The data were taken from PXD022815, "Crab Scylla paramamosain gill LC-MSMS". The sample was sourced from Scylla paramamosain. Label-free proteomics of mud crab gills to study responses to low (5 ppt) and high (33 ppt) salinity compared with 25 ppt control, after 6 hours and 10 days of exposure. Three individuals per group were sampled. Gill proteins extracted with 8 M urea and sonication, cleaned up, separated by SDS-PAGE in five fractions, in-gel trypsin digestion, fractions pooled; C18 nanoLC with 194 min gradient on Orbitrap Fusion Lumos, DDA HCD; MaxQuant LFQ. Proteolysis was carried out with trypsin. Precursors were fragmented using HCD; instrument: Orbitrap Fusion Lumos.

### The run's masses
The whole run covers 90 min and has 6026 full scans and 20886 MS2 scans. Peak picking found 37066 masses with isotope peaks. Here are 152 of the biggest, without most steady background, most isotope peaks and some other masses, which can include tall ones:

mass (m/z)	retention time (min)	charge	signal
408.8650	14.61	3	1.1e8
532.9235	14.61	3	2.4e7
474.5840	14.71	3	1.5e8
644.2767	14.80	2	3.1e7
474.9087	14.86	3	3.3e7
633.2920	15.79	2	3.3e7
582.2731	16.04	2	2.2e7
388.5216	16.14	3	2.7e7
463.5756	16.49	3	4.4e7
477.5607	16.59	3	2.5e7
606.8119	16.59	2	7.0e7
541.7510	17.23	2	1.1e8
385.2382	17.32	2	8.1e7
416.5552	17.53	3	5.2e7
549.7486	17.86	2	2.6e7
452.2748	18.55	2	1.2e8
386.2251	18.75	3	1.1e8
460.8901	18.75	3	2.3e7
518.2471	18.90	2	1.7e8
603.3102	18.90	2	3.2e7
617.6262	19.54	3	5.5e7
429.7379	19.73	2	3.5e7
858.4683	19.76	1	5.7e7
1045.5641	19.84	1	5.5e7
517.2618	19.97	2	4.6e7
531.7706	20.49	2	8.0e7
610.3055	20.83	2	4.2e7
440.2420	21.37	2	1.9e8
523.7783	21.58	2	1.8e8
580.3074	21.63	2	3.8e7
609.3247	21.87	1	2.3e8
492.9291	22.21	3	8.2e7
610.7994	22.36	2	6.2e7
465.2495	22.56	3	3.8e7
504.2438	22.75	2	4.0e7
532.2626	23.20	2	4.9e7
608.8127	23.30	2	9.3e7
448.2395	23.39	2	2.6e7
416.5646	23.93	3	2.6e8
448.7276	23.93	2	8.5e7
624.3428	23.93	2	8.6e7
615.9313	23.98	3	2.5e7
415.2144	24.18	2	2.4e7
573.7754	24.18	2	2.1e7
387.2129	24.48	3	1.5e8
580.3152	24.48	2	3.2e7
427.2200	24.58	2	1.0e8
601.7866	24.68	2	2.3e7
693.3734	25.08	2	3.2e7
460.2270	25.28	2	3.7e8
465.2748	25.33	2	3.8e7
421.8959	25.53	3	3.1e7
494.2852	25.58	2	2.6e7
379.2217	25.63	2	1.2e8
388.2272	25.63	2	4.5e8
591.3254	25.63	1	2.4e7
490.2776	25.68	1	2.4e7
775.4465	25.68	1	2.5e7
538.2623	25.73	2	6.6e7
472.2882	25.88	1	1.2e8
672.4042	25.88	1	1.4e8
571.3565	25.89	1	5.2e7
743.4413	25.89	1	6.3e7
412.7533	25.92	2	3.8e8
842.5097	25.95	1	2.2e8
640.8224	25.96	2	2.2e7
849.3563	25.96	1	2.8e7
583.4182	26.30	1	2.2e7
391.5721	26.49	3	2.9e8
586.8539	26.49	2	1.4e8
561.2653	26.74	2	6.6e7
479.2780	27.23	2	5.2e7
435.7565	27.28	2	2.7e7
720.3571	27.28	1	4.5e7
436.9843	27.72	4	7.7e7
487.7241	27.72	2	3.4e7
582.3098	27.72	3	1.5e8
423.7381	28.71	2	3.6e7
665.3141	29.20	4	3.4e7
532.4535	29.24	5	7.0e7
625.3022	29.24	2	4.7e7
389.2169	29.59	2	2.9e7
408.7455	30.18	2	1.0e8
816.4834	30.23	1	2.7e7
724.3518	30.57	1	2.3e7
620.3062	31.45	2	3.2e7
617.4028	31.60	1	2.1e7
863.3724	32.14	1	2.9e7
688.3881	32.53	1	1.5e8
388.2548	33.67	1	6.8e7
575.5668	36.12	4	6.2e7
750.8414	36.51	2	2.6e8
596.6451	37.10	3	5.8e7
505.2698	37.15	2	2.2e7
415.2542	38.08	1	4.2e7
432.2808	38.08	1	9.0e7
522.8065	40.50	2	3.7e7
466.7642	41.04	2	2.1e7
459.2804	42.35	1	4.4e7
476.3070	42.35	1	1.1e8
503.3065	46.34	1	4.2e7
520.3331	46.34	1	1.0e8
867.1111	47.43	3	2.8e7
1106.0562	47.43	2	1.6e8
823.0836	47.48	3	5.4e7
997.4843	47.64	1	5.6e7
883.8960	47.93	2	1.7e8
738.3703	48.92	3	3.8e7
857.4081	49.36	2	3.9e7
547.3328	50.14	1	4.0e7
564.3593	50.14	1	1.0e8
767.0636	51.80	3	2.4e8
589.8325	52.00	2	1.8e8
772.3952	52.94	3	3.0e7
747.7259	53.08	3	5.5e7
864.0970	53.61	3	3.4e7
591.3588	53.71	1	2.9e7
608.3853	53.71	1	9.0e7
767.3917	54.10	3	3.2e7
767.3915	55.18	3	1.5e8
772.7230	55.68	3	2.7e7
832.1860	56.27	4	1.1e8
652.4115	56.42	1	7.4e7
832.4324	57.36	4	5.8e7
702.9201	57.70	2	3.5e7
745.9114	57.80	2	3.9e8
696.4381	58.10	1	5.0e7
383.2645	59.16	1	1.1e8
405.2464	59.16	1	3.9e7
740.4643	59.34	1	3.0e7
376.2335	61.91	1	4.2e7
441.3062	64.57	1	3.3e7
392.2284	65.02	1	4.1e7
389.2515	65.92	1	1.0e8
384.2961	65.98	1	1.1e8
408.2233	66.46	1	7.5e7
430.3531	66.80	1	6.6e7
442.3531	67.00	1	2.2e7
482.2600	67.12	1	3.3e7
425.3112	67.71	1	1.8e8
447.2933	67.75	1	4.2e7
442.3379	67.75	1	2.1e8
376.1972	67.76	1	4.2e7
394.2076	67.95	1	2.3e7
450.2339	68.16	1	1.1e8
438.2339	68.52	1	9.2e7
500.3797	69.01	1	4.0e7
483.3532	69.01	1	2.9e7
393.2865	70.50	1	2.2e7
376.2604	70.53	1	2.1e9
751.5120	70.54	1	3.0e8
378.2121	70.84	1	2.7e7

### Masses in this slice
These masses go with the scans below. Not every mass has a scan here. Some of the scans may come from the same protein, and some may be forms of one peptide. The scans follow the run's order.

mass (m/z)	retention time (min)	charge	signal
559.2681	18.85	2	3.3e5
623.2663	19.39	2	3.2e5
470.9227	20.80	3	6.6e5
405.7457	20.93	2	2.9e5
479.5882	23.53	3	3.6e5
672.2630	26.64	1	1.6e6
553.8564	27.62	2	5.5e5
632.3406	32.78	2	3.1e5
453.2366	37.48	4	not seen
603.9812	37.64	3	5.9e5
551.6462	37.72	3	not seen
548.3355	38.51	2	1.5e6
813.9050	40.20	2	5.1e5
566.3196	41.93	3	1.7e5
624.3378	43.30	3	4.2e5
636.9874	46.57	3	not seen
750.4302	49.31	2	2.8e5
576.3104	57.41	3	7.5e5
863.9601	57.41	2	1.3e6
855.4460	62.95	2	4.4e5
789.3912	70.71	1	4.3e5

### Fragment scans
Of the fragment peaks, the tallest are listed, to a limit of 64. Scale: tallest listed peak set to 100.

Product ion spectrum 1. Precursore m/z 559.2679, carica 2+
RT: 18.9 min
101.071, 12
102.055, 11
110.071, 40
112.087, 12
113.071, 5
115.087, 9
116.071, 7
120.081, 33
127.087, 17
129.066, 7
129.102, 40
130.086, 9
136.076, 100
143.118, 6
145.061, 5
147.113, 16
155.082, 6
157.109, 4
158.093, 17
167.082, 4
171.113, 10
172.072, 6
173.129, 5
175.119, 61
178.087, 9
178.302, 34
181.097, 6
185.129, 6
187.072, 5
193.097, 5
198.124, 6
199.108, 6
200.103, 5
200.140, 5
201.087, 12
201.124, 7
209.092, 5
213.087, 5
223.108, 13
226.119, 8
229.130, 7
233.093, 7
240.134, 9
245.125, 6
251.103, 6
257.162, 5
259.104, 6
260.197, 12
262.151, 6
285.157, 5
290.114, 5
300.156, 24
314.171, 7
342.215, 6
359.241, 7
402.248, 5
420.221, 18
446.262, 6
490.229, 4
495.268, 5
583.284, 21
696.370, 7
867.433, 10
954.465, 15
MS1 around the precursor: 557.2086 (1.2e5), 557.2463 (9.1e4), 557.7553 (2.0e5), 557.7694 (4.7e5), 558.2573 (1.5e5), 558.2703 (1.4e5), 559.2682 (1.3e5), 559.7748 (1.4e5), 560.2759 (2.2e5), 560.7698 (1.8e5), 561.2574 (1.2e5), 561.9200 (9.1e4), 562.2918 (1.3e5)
Assigned peaks: 175.12: y(1) | 262.15: y(2) | 420.22: y(4) | 583.28: y(5) | 696.37: y(6) | 867.43: y(8) | 954.47: y(9) | 251.10: b(2) | 157.11: y(1)-H2O | 158.09: y(1)-NH3 | 245.13: y(2)-NH3 | 233.09: b(2)-H2O | 290.11: b(3)-H2O | 223.11: a(2) | 259.10: internal SGN | 285.16: internal GNL | 112.09: imm. R-NH3 | 136.08: imm. Y
Proposed peptide: YSGNLYGTSR
How sure: 99%

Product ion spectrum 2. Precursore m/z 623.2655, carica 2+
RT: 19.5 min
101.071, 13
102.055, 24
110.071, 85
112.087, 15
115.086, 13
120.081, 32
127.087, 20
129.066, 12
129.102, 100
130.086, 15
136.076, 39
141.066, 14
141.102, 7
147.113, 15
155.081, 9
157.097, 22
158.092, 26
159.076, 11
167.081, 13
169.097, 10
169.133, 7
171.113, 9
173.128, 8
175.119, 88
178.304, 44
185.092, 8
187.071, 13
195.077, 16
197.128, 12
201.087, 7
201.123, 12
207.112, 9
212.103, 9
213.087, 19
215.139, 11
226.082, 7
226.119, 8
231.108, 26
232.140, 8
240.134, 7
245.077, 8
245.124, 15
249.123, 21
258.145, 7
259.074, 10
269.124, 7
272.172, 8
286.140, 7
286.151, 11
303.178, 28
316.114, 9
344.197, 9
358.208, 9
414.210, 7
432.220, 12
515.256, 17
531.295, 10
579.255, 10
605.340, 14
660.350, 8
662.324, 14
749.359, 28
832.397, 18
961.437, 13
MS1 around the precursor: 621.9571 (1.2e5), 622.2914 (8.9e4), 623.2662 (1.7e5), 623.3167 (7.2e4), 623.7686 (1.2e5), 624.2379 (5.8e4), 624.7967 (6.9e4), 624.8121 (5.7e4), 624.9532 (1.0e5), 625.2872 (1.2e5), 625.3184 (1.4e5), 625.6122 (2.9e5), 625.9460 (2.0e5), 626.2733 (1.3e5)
Assigned peaks: 175.12: y(1) | 303.18: y(2) | 432.22: y(3) | 579.26: y(4) | 157.10: b(2) | 286.14: b(3) | 158.09: y(1)-NH3 | 286.15: y(2)-NH3 | 414.21: y(3)-H2O | 515.26: y(4)-CH4SO | 662.32: y(5)-CH4SO | 749.36: y(6)-CH4SO | 129.10: a(2) | 258.15: a(3) | 101.07: imm. Q | 102.06: imm. E | 112.09: imm. R-NH3 | 120.08: imm. F
Proposed peptide: GVEM(ox)SFM(ox)EQR
How sure: 85%

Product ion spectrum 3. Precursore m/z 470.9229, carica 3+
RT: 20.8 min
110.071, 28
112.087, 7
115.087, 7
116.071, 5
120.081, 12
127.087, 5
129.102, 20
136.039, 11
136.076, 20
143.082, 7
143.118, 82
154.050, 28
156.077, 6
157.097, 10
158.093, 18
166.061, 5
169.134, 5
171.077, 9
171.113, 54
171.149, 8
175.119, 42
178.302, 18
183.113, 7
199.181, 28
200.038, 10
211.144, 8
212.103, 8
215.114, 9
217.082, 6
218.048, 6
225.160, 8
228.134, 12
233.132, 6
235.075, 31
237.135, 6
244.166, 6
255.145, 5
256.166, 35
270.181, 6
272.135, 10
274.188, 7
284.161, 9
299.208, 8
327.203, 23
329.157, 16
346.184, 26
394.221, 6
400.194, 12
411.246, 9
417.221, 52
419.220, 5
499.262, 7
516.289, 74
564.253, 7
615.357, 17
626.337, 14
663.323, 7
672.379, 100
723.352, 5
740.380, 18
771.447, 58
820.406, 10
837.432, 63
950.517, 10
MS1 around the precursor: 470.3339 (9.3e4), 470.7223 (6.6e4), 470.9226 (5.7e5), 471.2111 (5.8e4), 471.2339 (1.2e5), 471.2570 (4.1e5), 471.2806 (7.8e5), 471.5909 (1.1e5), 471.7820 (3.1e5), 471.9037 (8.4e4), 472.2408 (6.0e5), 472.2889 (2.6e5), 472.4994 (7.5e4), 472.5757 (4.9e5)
Assigned peaks: 175.12: y(1) | 274.19: y(2) | 411.25: y(3) | 626.34: y(5) | 740.38: y(6) | 837.43: y(7) | 419.22: y(7)²⁺ | 950.52: y(8) | 158.09: y(1)-NH3 | 394.22: y(3)-NH3 | 723.35: y(6)-NH3 | 820.41: y(7)-NH3 | 199.18: a(2) | 564.25: internal PNSQH | 663.32: internal PNSQHV | 110.07: imm. H | 112.09: imm. R-NH3
Proposed peptide: IISM(ox)LPNSQHVR
How sure: 99%

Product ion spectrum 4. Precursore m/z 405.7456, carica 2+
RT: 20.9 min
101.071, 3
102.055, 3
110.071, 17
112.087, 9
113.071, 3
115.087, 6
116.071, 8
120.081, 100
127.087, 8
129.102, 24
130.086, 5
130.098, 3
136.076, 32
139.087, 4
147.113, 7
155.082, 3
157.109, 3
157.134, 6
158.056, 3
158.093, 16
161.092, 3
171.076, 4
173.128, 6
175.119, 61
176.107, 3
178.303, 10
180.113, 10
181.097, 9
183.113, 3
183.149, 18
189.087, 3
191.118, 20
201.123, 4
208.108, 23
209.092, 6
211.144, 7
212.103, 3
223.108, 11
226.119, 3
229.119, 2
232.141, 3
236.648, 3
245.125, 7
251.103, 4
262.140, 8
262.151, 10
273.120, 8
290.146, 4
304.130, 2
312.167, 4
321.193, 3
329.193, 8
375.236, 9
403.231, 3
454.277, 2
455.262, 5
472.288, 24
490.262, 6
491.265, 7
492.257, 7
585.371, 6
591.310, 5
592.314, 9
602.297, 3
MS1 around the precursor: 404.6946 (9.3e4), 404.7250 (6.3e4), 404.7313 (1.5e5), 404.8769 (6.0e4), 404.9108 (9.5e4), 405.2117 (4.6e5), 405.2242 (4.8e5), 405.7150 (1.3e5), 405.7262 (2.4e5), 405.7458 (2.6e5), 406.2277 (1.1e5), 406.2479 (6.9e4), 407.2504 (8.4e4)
Assigned peaks: 175.12: y(1) | 262.15: y(2) | 375.24: y(3) | 472.29: y(4) | 236.65: y(4)²⁺ | 585.37: y(5) | 226.12: b(2) | 157.11: y(1)-H2O | 158.09: y(1)-NH3 | 245.13: y(2)-NH3 | 454.28: y(4)-H2O | 455.26: y(4)-NH3 | 208.11: b(2)-H2O | 209.09: b(2)-NH3 | 321.19: b(3)-H2O | 101.07: a(1) | 112.09: imm. R-NH3
Proposed peptide: QPIPISR
How sure: 98%

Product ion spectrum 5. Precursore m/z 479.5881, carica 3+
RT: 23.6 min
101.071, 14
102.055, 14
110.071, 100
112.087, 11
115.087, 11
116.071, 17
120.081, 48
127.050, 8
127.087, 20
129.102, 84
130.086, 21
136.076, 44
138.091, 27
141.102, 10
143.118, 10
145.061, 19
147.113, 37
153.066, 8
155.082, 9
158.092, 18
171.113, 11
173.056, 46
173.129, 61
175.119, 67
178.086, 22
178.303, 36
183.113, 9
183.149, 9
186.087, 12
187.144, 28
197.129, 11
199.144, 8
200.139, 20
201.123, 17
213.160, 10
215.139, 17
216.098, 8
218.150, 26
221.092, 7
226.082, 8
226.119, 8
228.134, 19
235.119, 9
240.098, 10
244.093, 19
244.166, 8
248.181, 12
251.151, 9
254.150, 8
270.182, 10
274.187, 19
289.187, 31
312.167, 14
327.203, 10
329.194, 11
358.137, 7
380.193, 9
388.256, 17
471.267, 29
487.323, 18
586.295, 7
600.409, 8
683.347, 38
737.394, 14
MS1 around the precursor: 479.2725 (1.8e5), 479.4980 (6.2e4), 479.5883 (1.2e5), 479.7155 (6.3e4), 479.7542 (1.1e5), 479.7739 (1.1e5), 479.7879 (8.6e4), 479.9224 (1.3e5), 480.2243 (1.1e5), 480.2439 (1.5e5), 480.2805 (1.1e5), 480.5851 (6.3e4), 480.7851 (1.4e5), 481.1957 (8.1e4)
Assigned peaks: 175.12: y(1) | 329.19: y(3) | 471.27: y(5) | 586.30: y(6) | 683.35: y(7) | 201.12: b(2) | 158.09: y(1)-NH3 | 312.17: y(3)-NH3 | 183.11: b(2)-H2O | 173.13: a(2) | 226.12: internal APG | 110.07: imm. H | 112.09: imm. R-NH3
Proposed peptide: SLTLTTHPDAAPGR
How sure: 80%

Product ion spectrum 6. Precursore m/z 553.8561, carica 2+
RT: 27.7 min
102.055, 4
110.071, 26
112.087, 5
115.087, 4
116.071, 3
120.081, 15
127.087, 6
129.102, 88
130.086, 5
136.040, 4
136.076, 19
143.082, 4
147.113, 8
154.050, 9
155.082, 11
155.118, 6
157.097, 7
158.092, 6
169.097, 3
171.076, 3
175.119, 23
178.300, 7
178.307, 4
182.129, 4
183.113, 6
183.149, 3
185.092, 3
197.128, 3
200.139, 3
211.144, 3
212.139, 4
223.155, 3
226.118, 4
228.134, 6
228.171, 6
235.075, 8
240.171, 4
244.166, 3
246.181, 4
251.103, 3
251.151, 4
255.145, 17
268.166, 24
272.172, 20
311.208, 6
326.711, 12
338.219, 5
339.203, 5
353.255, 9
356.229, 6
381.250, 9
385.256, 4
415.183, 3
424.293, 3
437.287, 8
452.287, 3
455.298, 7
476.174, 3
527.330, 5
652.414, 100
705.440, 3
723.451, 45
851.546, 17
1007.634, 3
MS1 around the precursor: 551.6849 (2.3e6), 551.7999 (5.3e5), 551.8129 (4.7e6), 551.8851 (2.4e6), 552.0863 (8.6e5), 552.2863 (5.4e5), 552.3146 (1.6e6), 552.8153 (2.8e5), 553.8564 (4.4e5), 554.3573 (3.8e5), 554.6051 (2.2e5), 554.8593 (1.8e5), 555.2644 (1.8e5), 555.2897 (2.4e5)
Assigned peaks: 175.12: y(1) | 272.17: y(2) | 385.26: y(3) | 652.41: y(6) | 326.71: y(6)²⁺ | 723.45: y(7) | 851.55: y(8) | 1007.63: y(10) | 157.10: b(2) | 455.30: b(5) | 158.09: y(1)-NH3 | 255.15: y(2)-NH3 | 437.29: b(5)-H2O | 268.17: b(6)-NH3²⁺ | 129.10: a(2) | 228.17: a(3) | 127.09: internal PG-CO | 155.08: internal PG | 169.10: internal AP | 183.15: internal IP-CO | 200.14: internal KA | 211.14: internal IP | 226.12: internal APG | 339.20: internal APGI | 356.23: internal GVKA | 381.25: internal PGII | 112.09: imm. R-NH3
Proposed peptide: VGVKAPGIIPR
How sure: 99%

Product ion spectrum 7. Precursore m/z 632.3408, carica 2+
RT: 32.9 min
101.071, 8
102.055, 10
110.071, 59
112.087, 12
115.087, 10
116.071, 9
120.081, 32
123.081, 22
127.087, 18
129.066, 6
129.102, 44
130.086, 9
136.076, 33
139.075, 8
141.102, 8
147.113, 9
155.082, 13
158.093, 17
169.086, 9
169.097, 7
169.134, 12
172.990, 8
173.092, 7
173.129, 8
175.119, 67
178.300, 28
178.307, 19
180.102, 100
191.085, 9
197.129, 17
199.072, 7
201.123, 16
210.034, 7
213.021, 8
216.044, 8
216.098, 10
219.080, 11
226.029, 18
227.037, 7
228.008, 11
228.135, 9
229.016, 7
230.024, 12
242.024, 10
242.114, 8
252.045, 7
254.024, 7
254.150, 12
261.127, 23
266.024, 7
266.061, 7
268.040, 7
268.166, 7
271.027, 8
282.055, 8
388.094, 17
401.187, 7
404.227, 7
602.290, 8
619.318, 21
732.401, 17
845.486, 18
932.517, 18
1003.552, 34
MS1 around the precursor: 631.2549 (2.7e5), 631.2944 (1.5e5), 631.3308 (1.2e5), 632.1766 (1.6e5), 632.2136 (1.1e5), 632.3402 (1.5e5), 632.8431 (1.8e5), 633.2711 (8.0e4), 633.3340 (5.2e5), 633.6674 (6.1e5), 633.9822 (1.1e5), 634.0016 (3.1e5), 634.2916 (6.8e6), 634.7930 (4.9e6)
Assigned peaks: 175.12: y(1) | 404.23: y(4) | 619.32: y(6) | 732.40: y(7) | 845.49: y(8) | 932.52: y(9) | 1003.55: y(10) | 261.13: b(2) | 158.09: y(1)-NH3 | 602.29: y(6)-NH3 | 197.13: b(2)-CH4SO | 268.17: b(3)-CH4SO | 401.19: b(4)-H2O | 112.09: imm. R-NH3
Proposed peptide: LM(ox)ASIINTATGR
How sure: 99%

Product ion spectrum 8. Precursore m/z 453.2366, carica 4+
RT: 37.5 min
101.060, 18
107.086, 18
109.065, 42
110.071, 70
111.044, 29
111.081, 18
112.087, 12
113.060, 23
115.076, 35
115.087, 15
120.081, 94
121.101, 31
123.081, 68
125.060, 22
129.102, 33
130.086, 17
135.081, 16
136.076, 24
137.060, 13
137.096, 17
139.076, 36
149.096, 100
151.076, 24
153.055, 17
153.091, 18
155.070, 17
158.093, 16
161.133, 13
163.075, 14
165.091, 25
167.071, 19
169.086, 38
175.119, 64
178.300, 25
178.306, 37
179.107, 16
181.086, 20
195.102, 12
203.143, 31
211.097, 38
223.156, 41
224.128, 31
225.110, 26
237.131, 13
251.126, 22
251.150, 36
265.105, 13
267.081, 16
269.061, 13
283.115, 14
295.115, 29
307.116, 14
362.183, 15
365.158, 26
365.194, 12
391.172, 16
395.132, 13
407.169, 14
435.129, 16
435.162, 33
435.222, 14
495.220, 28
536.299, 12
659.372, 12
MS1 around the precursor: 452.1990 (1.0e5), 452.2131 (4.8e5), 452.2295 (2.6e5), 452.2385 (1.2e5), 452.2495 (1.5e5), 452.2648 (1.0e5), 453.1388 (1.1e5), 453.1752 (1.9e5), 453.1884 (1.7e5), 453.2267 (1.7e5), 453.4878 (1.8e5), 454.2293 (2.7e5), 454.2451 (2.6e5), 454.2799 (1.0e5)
Assigned peaks: 175.12: y(1) | 659.37: y(5) | 536.30: y(9)²⁺ | 251.15: b(2) | 495.22: b(4) | 158.09: y(1)-NH3 | 362.18: b(3)-H2O | 223.16: a(2) | 110.07: imm. H | 112.09: imm. R-NH3 | 120.08: imm. F
Proposed peptide: HLEDFPNAAREELIR
How sure: 90%

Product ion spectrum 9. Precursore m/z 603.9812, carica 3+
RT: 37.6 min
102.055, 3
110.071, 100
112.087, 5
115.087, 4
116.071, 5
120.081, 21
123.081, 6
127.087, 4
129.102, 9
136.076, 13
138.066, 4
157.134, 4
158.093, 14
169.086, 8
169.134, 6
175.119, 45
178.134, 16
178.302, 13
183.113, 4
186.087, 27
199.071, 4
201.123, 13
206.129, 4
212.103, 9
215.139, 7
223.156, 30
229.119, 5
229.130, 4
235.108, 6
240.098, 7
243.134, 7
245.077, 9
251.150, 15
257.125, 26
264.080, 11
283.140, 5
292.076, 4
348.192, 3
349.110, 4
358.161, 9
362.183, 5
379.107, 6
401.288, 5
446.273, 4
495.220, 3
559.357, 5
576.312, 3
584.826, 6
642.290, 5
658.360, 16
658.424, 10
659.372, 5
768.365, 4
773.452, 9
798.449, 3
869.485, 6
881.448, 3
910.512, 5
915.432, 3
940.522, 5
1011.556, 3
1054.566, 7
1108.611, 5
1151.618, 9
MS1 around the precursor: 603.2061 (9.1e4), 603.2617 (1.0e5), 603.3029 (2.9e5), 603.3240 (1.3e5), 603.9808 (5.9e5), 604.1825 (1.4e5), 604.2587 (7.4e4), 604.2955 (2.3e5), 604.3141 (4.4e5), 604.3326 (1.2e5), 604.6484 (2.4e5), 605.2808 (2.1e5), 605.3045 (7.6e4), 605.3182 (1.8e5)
Same neutral mass as scan 8, in a different charge state and at about the same time. Shared peaks include that scan's b(2), b(4), y(1) and y(5).
Assigned peaks: 175.12: y(1) | 401.29: y(3) | 659.37: y(5) | 584.83: y(10)²⁺ | 658.36: y(11)²⁺ | 251.15: b(2) | 495.22: b(4) | 642.29: b(5) | 158.09: y(1)-NH3 | 798.45: y(6)-NH3 | 869.49: y(7)-NH3 | 940.52: y(8)-NH3 | 1054.57: y(9)-NH3 | 1151.62: y(10)-NH3 | 576.31: y(10)-NH3²⁺ | 362.18: b(3)-H2O | 223.16: a(2) | 186.09: internal NA | 212.10: internal PN | 215.14: internal LE-CO | 243.13: internal LE | 245.08: internal ED | 257.13: internal NAA | 283.14: internal PNA | 358.16: internal LED | 102.06: imm. E | 110.07: imm. H | 112.09: imm. R-NH3 | 120.08: imm. F
Proposed peptide: HLEDFPNAAREELIR
How sure: 90%

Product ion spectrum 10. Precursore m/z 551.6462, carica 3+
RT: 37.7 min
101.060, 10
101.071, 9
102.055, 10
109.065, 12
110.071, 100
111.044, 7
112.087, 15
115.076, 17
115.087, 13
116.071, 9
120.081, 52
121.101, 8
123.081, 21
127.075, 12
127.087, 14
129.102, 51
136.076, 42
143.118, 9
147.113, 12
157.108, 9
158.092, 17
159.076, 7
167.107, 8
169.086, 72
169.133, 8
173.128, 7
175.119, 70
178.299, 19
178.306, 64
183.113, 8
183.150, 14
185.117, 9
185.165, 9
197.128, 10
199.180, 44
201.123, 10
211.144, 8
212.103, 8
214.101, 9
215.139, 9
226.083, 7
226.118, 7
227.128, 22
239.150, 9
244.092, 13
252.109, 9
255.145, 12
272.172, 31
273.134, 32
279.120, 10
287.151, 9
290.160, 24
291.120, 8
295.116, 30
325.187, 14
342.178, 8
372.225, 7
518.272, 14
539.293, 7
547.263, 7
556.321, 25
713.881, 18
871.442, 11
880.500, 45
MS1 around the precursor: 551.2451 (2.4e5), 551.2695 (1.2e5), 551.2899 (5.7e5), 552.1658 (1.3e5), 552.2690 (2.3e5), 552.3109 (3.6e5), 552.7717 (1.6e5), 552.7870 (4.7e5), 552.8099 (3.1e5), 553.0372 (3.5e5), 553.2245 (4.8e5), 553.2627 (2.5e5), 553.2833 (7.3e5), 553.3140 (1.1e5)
Assigned peaks: 175.12: y(1) | 556.32: y(5) | 880.50: y(8) | 713.88: y(12)²⁺ | 157.11: y(1)-H2O | 158.09: y(1)-NH3 | 539.29: y(5)-NH3 | 199.18: a(2) | 325.19: internal PVQ | 547.26: internal ENFR | 101.07: imm. Q | 102.06: imm. E | 112.09: imm. R-NH3 | 120.08: imm. F
Proposed peptide: LIENFRPVQPLNGR
How sure: 90%

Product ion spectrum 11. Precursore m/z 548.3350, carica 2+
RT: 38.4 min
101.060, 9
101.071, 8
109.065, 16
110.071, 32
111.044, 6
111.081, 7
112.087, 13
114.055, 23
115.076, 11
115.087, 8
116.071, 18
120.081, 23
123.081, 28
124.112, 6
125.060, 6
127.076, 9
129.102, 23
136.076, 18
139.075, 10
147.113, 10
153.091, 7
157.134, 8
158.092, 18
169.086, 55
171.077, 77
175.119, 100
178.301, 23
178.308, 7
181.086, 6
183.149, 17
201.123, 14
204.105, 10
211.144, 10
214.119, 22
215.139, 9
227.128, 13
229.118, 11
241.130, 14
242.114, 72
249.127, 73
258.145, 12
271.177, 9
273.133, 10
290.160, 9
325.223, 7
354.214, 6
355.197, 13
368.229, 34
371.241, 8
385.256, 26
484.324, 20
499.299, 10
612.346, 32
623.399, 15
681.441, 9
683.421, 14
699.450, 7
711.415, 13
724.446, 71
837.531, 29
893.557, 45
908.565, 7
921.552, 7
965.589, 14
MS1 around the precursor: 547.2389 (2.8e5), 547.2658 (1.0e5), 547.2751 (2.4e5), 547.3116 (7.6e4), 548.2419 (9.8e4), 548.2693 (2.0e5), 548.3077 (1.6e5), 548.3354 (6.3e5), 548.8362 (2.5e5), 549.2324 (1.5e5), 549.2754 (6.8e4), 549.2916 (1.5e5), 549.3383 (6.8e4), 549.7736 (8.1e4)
Assigned peaks: 175.12: y(1) | 385.26: y(3) | 484.32: y(4) | 371.24: y(6)²⁺ | 114.06: b(1) | 171.08: b(2) | 242.11: b(3) | 355.20: b(4) | 612.35: b(6) | 711.42: b(7) | 921.55: b(9) | 158.09: y(1)-NH3 | 271.18: y(2)-NH3 | 368.23: y(3)-NH3 | 623.40: y(5)-NH3 | 724.45: y(6)-NH3 | 837.53: y(7)-NH3 | 908.57: y(8)-NH3 | 965.59: y(9)-NH3 | 214.12: a(3) | 683.42: a(7) | 893.56: a(9) | 183.15: internal PL-CO | 211.14: internal PL | 215.14: internal IT | 112.09: imm. R-NH3
Proposed peptide: (ac)-AGAITRVPLR
How sure: 99%

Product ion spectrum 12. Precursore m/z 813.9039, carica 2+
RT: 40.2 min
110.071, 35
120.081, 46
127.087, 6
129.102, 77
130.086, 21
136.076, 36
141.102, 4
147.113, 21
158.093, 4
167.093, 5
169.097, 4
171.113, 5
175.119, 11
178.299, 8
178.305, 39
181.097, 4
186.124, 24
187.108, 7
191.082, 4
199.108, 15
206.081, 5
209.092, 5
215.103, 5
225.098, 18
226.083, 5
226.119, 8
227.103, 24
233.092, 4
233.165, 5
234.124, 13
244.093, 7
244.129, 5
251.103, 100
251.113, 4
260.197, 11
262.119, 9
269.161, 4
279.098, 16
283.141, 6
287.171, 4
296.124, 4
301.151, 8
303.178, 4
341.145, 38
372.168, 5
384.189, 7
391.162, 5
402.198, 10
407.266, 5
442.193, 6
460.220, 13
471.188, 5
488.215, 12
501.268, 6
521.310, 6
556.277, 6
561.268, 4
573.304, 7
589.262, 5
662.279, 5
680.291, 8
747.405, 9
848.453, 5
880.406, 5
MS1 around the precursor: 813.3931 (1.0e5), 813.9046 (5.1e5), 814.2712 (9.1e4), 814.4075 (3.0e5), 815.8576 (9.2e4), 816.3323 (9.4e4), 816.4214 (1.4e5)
Assigned peaks: 147.11: y(1) | 260.20: y(2) | 407.27: y(3) | 521.31: y(4) | 747.41: y(6) | 848.45: y(7) | 279.10: b(2) | 680.29: b(6) | 880.41: b(8) | 129.10: y(1)-H2O | 130.09: y(1)-NH3 | 662.28: b(6)-H2O | 251.10: a(2) | 269.16: internal TGK-H2O | 287.17: internal TGK | 301.15: internal GKD | 341.15: internal PEN | 391.16: internal ENF | 402.20: internal TGKD | 442.19: internal TPEN | 488.22: internal PENF | 120.08: imm. F | 136.08: imm. Y
Proposed peptide: DYTGKDVTPENFLK
How sure: 99%

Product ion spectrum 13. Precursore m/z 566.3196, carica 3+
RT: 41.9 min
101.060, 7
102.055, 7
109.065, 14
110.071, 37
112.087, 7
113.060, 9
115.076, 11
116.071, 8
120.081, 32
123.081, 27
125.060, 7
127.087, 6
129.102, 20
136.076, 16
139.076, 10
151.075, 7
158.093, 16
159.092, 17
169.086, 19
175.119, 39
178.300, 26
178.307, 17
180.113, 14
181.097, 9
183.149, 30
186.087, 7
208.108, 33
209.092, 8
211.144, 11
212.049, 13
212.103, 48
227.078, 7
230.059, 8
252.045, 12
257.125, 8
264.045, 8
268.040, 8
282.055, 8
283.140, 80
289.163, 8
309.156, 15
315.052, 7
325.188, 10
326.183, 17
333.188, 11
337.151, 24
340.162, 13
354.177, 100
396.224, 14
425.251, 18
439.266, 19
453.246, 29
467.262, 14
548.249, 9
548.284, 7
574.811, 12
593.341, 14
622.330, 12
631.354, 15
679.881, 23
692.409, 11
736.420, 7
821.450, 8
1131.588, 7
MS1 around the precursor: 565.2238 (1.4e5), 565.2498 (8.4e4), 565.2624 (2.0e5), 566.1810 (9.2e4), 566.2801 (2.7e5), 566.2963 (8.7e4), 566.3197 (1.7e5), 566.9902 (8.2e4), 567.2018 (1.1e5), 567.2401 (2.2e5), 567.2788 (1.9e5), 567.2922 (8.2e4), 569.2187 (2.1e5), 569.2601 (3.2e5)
Assigned peaks: 175.12: y(1) | 333.19: y(3) | 593.34: y(5) | 692.41: y(6) | 821.45: y(7) | 574.81: y(10)²⁺ | 631.35: y(11)²⁺ | 679.88: y(12)²⁺ | 736.42: y(13)²⁺ | 158.09: y(1)-NH3 | 1131.59: y(10)-NH3 | 208.11: b(2)-H2O | 209.09: b(2)-NH3 | 325.19: internal PLN | 102.06: imm. E | 112.09: imm. R-NH3 | 120.08: imm. F
Proposed peptide: QPLPLNGREVFIASR
How sure: 99%

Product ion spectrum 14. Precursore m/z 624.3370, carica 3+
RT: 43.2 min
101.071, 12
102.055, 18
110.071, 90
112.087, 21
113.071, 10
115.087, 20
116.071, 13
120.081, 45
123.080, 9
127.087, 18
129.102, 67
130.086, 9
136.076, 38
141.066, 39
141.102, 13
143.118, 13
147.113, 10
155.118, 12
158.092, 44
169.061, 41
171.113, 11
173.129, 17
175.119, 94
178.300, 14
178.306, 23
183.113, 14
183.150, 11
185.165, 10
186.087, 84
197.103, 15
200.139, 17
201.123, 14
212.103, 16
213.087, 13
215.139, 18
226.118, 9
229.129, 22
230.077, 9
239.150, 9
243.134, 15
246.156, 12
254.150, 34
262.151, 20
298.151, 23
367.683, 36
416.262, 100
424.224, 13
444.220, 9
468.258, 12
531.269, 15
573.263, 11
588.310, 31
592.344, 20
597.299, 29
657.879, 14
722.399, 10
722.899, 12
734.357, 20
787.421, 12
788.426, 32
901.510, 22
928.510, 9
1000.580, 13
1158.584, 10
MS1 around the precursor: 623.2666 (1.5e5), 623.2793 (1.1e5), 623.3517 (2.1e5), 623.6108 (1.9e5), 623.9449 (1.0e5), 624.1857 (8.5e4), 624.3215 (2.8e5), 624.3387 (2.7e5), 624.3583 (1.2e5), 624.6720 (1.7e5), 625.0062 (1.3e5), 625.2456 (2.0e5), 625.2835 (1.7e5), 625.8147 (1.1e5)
Assigned peaks: 175.12: y(1) | 246.16: y(2) | 416.26: y(4) | 588.31: y(6) | 788.43: y(8) | 901.51: y(9) | 1000.58: y(10) | 657.88: y(13)²⁺ | 722.40: y(14)²⁺ | 186.09: b(2) | 229.13: y(2)-NH3 | 169.06: b(2)-NH3 | 158.09: a(2) | 230.08: internal GDG | 444.22: internal ETGR | 102.06: imm. E | 112.09: imm. R-NH3 | 722.90: y(14)²⁺ M+1
Proposed peptide: ANLEETGRVLSIGDGIAR
How sure: 99%

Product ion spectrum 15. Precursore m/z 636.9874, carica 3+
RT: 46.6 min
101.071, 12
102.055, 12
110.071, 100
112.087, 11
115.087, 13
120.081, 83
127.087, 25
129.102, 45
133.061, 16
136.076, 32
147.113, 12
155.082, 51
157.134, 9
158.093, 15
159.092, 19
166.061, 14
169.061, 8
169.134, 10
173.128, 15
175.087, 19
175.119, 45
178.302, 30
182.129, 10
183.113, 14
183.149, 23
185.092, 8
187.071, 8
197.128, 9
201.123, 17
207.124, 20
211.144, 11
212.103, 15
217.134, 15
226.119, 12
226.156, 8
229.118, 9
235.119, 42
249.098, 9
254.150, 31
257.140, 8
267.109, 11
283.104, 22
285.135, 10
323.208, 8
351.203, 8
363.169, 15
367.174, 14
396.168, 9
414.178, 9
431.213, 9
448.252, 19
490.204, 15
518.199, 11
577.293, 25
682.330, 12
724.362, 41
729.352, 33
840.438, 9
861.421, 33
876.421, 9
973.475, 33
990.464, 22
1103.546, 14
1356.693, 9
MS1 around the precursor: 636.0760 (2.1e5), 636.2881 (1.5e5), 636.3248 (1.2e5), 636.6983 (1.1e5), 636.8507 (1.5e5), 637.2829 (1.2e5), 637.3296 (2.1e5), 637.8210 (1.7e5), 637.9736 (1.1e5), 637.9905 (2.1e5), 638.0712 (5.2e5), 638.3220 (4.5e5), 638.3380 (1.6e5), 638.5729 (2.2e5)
Assigned peaks: none made
Proposed peptide: no confident match

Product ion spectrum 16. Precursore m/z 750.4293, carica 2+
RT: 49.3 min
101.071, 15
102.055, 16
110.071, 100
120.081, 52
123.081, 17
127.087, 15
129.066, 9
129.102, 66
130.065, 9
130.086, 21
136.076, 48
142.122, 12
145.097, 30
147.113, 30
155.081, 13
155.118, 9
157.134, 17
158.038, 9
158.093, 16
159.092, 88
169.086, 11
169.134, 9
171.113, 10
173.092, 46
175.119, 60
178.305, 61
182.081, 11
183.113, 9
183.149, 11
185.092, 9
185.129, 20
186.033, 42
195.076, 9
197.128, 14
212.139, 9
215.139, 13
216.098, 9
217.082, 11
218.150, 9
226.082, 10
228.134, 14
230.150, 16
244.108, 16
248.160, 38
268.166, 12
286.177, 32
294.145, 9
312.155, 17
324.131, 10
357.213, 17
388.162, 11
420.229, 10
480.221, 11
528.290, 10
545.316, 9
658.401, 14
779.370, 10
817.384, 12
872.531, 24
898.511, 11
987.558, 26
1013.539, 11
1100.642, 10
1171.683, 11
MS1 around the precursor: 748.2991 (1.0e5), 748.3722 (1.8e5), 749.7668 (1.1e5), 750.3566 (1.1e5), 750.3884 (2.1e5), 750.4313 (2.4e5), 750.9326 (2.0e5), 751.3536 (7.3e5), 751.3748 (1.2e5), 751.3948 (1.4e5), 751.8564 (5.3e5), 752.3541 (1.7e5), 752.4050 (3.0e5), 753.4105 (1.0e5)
Assigned peaks: none made
Proposed peptide: no reliable match

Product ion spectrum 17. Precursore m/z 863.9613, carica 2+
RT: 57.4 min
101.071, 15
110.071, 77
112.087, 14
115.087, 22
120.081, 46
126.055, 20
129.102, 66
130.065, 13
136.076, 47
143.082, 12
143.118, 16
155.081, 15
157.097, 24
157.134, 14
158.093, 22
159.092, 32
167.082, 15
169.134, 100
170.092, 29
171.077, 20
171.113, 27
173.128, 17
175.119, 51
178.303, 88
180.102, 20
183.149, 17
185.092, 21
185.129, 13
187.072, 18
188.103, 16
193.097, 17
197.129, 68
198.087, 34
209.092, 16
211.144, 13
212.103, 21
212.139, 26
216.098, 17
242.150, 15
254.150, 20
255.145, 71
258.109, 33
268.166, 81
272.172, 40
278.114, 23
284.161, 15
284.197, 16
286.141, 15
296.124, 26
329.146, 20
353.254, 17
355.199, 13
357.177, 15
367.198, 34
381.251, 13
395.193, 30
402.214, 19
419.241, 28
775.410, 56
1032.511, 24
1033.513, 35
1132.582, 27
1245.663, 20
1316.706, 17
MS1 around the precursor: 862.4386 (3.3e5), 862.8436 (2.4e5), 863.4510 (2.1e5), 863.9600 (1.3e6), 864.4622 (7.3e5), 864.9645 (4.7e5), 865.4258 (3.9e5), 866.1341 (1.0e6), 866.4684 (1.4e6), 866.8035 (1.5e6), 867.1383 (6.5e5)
Assigned peaks: 175.12: y(1) | 272.17: y(2) | 419.24: y(3) | 775.41: y(7) | 1032.51: y(10) | 216.10: b(2) | 158.09: y(1)-NH3 | 255.15: y(2)-NH3 | 402.21: y(3)-NH3 | 198.09: b(2)-H2O | 296.12: b(3)-NH3 | 395.19: b(4)-NH3 | 101.07: a(1) | 188.10: a(2) | 242.15: internal VAA | 258.11: internal AAD | 268.17: internal PVA | 284.16: internal SPV | 284.20: internal VAL | 286.14: internal DAV | 329.15: internal AADA | 355.20: internal SPVA | 357.18: internal VAAD | 381.25: internal PVAL | 112.09: imm. R-NH3 | 120.08: imm. F
Proposed peptide: QSPVALVAADAVGEFPR
How sure: 90%

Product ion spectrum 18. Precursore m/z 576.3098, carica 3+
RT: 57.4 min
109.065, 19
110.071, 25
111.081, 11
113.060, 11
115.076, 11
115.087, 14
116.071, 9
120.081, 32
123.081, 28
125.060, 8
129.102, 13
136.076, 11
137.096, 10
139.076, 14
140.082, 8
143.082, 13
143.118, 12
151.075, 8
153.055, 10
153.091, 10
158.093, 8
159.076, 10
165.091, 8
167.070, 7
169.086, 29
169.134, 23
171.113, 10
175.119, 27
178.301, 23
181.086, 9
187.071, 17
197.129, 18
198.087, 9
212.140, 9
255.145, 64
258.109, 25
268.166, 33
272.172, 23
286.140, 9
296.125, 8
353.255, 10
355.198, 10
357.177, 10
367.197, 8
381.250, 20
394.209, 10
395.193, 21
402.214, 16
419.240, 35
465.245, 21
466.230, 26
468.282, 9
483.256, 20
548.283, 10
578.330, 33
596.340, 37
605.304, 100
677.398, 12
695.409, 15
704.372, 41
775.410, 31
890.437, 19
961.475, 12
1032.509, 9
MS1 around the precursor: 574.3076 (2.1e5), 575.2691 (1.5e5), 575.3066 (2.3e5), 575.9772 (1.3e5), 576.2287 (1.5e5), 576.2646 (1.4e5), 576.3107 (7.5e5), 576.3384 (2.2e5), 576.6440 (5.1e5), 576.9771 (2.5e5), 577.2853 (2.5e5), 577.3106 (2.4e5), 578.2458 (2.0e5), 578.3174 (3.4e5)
The same neutral mass as scan 17, in a different charge state and at about the same time. Shared peaks include scan 17's y(1), y(2), y(3), y(7) and y(10).
Assigned peaks: 175.12: y(1) | 272.17: y(2) | 419.24: y(3) | 548.28: y(4) | 605.30: y(5) | 704.37: y(6) | 775.41: y(7) | 890.44: y(8) | 961.48: y(9) | 1032.51: y(10) | 483.26: b(5) | 596.34: b(6) | 695.41: b(7) | 158.09: y(1)-NH3 | 255.15: y(2)-NH3 | 402.21: y(3)-NH3 | 198.09: b(2)-H2O | 296.13: b(3)-NH3 | 394.21: b(4)-H2O | 395.19: b(4)-NH3 | 465.25: b(5)-H2O | 466.23: b(5)-NH3 | 578.33: b(6)-H2O | 677.40: b(7)-H2O | 115.09: internal AA-CO | 143.08: internal AA | 143.12: internal VA-CO | 159.08: internal AD-CO | 169.13: internal PV-CO | 171.11: internal VA | 187.07: internal AD | 197.13: internal PV | 258.11: internal AAD | 268.17: internal PVA | 286.14: internal DAV | 355.20: internal SPVA | 357.18: internal VAAD | 381.25: internal PVAL | 120.08: imm. F
Proposed peptide: QSPVALVAADAVGEFPR
How sure: 99%

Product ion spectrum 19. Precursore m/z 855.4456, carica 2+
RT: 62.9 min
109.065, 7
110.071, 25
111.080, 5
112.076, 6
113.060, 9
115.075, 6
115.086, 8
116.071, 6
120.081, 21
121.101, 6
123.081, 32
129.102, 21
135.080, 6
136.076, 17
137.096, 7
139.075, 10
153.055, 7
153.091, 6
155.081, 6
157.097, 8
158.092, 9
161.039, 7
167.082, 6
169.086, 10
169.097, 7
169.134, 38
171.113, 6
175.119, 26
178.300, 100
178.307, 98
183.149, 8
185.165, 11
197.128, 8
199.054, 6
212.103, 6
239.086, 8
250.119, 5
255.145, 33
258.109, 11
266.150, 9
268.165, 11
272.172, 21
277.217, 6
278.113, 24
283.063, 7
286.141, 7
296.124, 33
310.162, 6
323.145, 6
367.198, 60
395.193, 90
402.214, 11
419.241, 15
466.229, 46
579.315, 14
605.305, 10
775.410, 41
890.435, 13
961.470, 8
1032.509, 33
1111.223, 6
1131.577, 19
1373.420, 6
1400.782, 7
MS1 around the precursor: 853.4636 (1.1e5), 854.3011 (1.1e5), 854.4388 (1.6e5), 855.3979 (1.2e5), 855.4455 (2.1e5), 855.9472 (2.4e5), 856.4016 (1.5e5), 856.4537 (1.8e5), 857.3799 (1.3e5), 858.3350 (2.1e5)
Against scan 18, the neutral mass is about 17.03 Da lighter. Shared peaks include that scan's y(1), y(2), y(3), y(5), y(7), y(8), y(9) and y(10). Moved by the same mass: scan 18's b(5) to 466.23, b(6) to 579.32.
Assigned peaks: 175.12: y(1) | 272.17: y(2) | 419.24: y(3) | 605.31: y(5) | 775.41: y(7) | 890.44: y(8) | 961.47: y(9) | 1032.51: y(10) | 1131.58: y(11) | 296.12: b(3) | 395.19: b(4) | 466.23: b(5) | 579.32: b(6) | 158.09: y(1)-NH3 | 255.15: y(2)-NH3 | 402.21: y(3)-NH3 | 278.11: b(3)-H2O | 367.20: a(4) | 129.10: internal VG-CO | 157.10: internal VG | 169.13: internal PV-CO | 171.11: internal VA | 197.13: internal PV | 258.11: internal AAD | 268.17: internal PVA | 286.14: internal DAV | 120.08: imm. F
Proposed peptide: (pyro)-QSPVALVAADAVGEFPR
How sure: 99%

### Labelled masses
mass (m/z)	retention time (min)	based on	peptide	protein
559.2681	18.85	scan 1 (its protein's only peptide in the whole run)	YSGNLYGTSR	guanylate kinase (A0AAW0TUZ5) (rests on one peptide)
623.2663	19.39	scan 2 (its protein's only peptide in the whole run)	GVEM(ox)SFM(ox)EQR	Tyrosinase copper-binding domain-containing protein (A0AAW0TNJ4) (rests on one peptide)
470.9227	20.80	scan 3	IISM(ox)LPNSQHVR	3-hydroxyisobutyrate dehydrogenase (A0AAW0UT38)
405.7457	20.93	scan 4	QPIPISR	Carbonic anhydrase (A0AAW0U2T6)
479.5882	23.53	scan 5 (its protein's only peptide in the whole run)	SLTLTTHPDAAPGR (uncertain)	RING-type domain-containing protein (A0AAW0STW8), if the peptide is right (rests on one peptide)
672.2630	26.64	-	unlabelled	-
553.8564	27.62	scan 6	VGVKAPGIIPR	ATP synthase subunit alpha (A0AAW0SJ94)
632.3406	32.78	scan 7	LM(ox)ASIINTATGR	3-hydroxyisobutyrate dehydrogenase (A0AAW0UT38)
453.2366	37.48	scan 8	HLEDFPNAAREELIR	Proteasome subunit alpha type (A0AAW0V3U1)
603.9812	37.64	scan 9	HLEDFPNAAREELIR	Proteasome subunit alpha type (A0AAW0V3U1)
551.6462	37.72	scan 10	LIENFRPVQPLNGR	Carbonic anhydrase (A0AAW0U2T6)
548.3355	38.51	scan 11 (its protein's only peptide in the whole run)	(ac)-AGAITRVPLR	ethanolamine kinase (A0AAW0UFI2) (rests on one peptide)
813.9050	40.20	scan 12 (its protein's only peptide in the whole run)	DYTGKDVTPENFLK	legumain (A0AAW0T2Z2) (rests on one peptide)
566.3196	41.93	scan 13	QPLPLNGREVFIASR	Carbonic anhydrase (A0AAW0U2T6)
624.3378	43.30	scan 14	ANLEETGRVLSIGDGIAR	ATP synthase subunit alpha (A0AAW0SJ94)
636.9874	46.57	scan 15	unlabelled	-
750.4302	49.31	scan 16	unlabelled	-
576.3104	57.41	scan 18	QSPVALVAADAVGEFPR	Carbonic anhydrase (A0AAW0U2T6)
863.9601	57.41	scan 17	QSPVALVAADAVGEFPR	Carbonic anhydrase (A0AAW0U2T6)
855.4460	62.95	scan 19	(pyro)-QSPVALVAADAVGEFPR	Carbonic anhydrase (A0AAW0U2T6)
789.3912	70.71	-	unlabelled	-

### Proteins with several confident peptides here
- Scans 3 and 7: 2 peptides of 3-hydroxyisobutyrate dehydrogenase (O3P69_001143, A0AAW0UT38). These scans cover residues 97-108 and 237-248 of its 333 residues.
- Scans 4, 10, 13, 17, 18 and 19: 4 peptides of Carbonic anhydrase (O3P69_006338, A0AAW0U2T6). These scans cover residues 171-184, 219-235, 436-450 and 664-670 of its 725 residues.
- Scans 6 and 14: 2 peptides of ATP synthase subunit alpha (O3P69_017724, A0AAW0SJ94). These scans cover residues 63-80 and 169-179 of its 550 residues.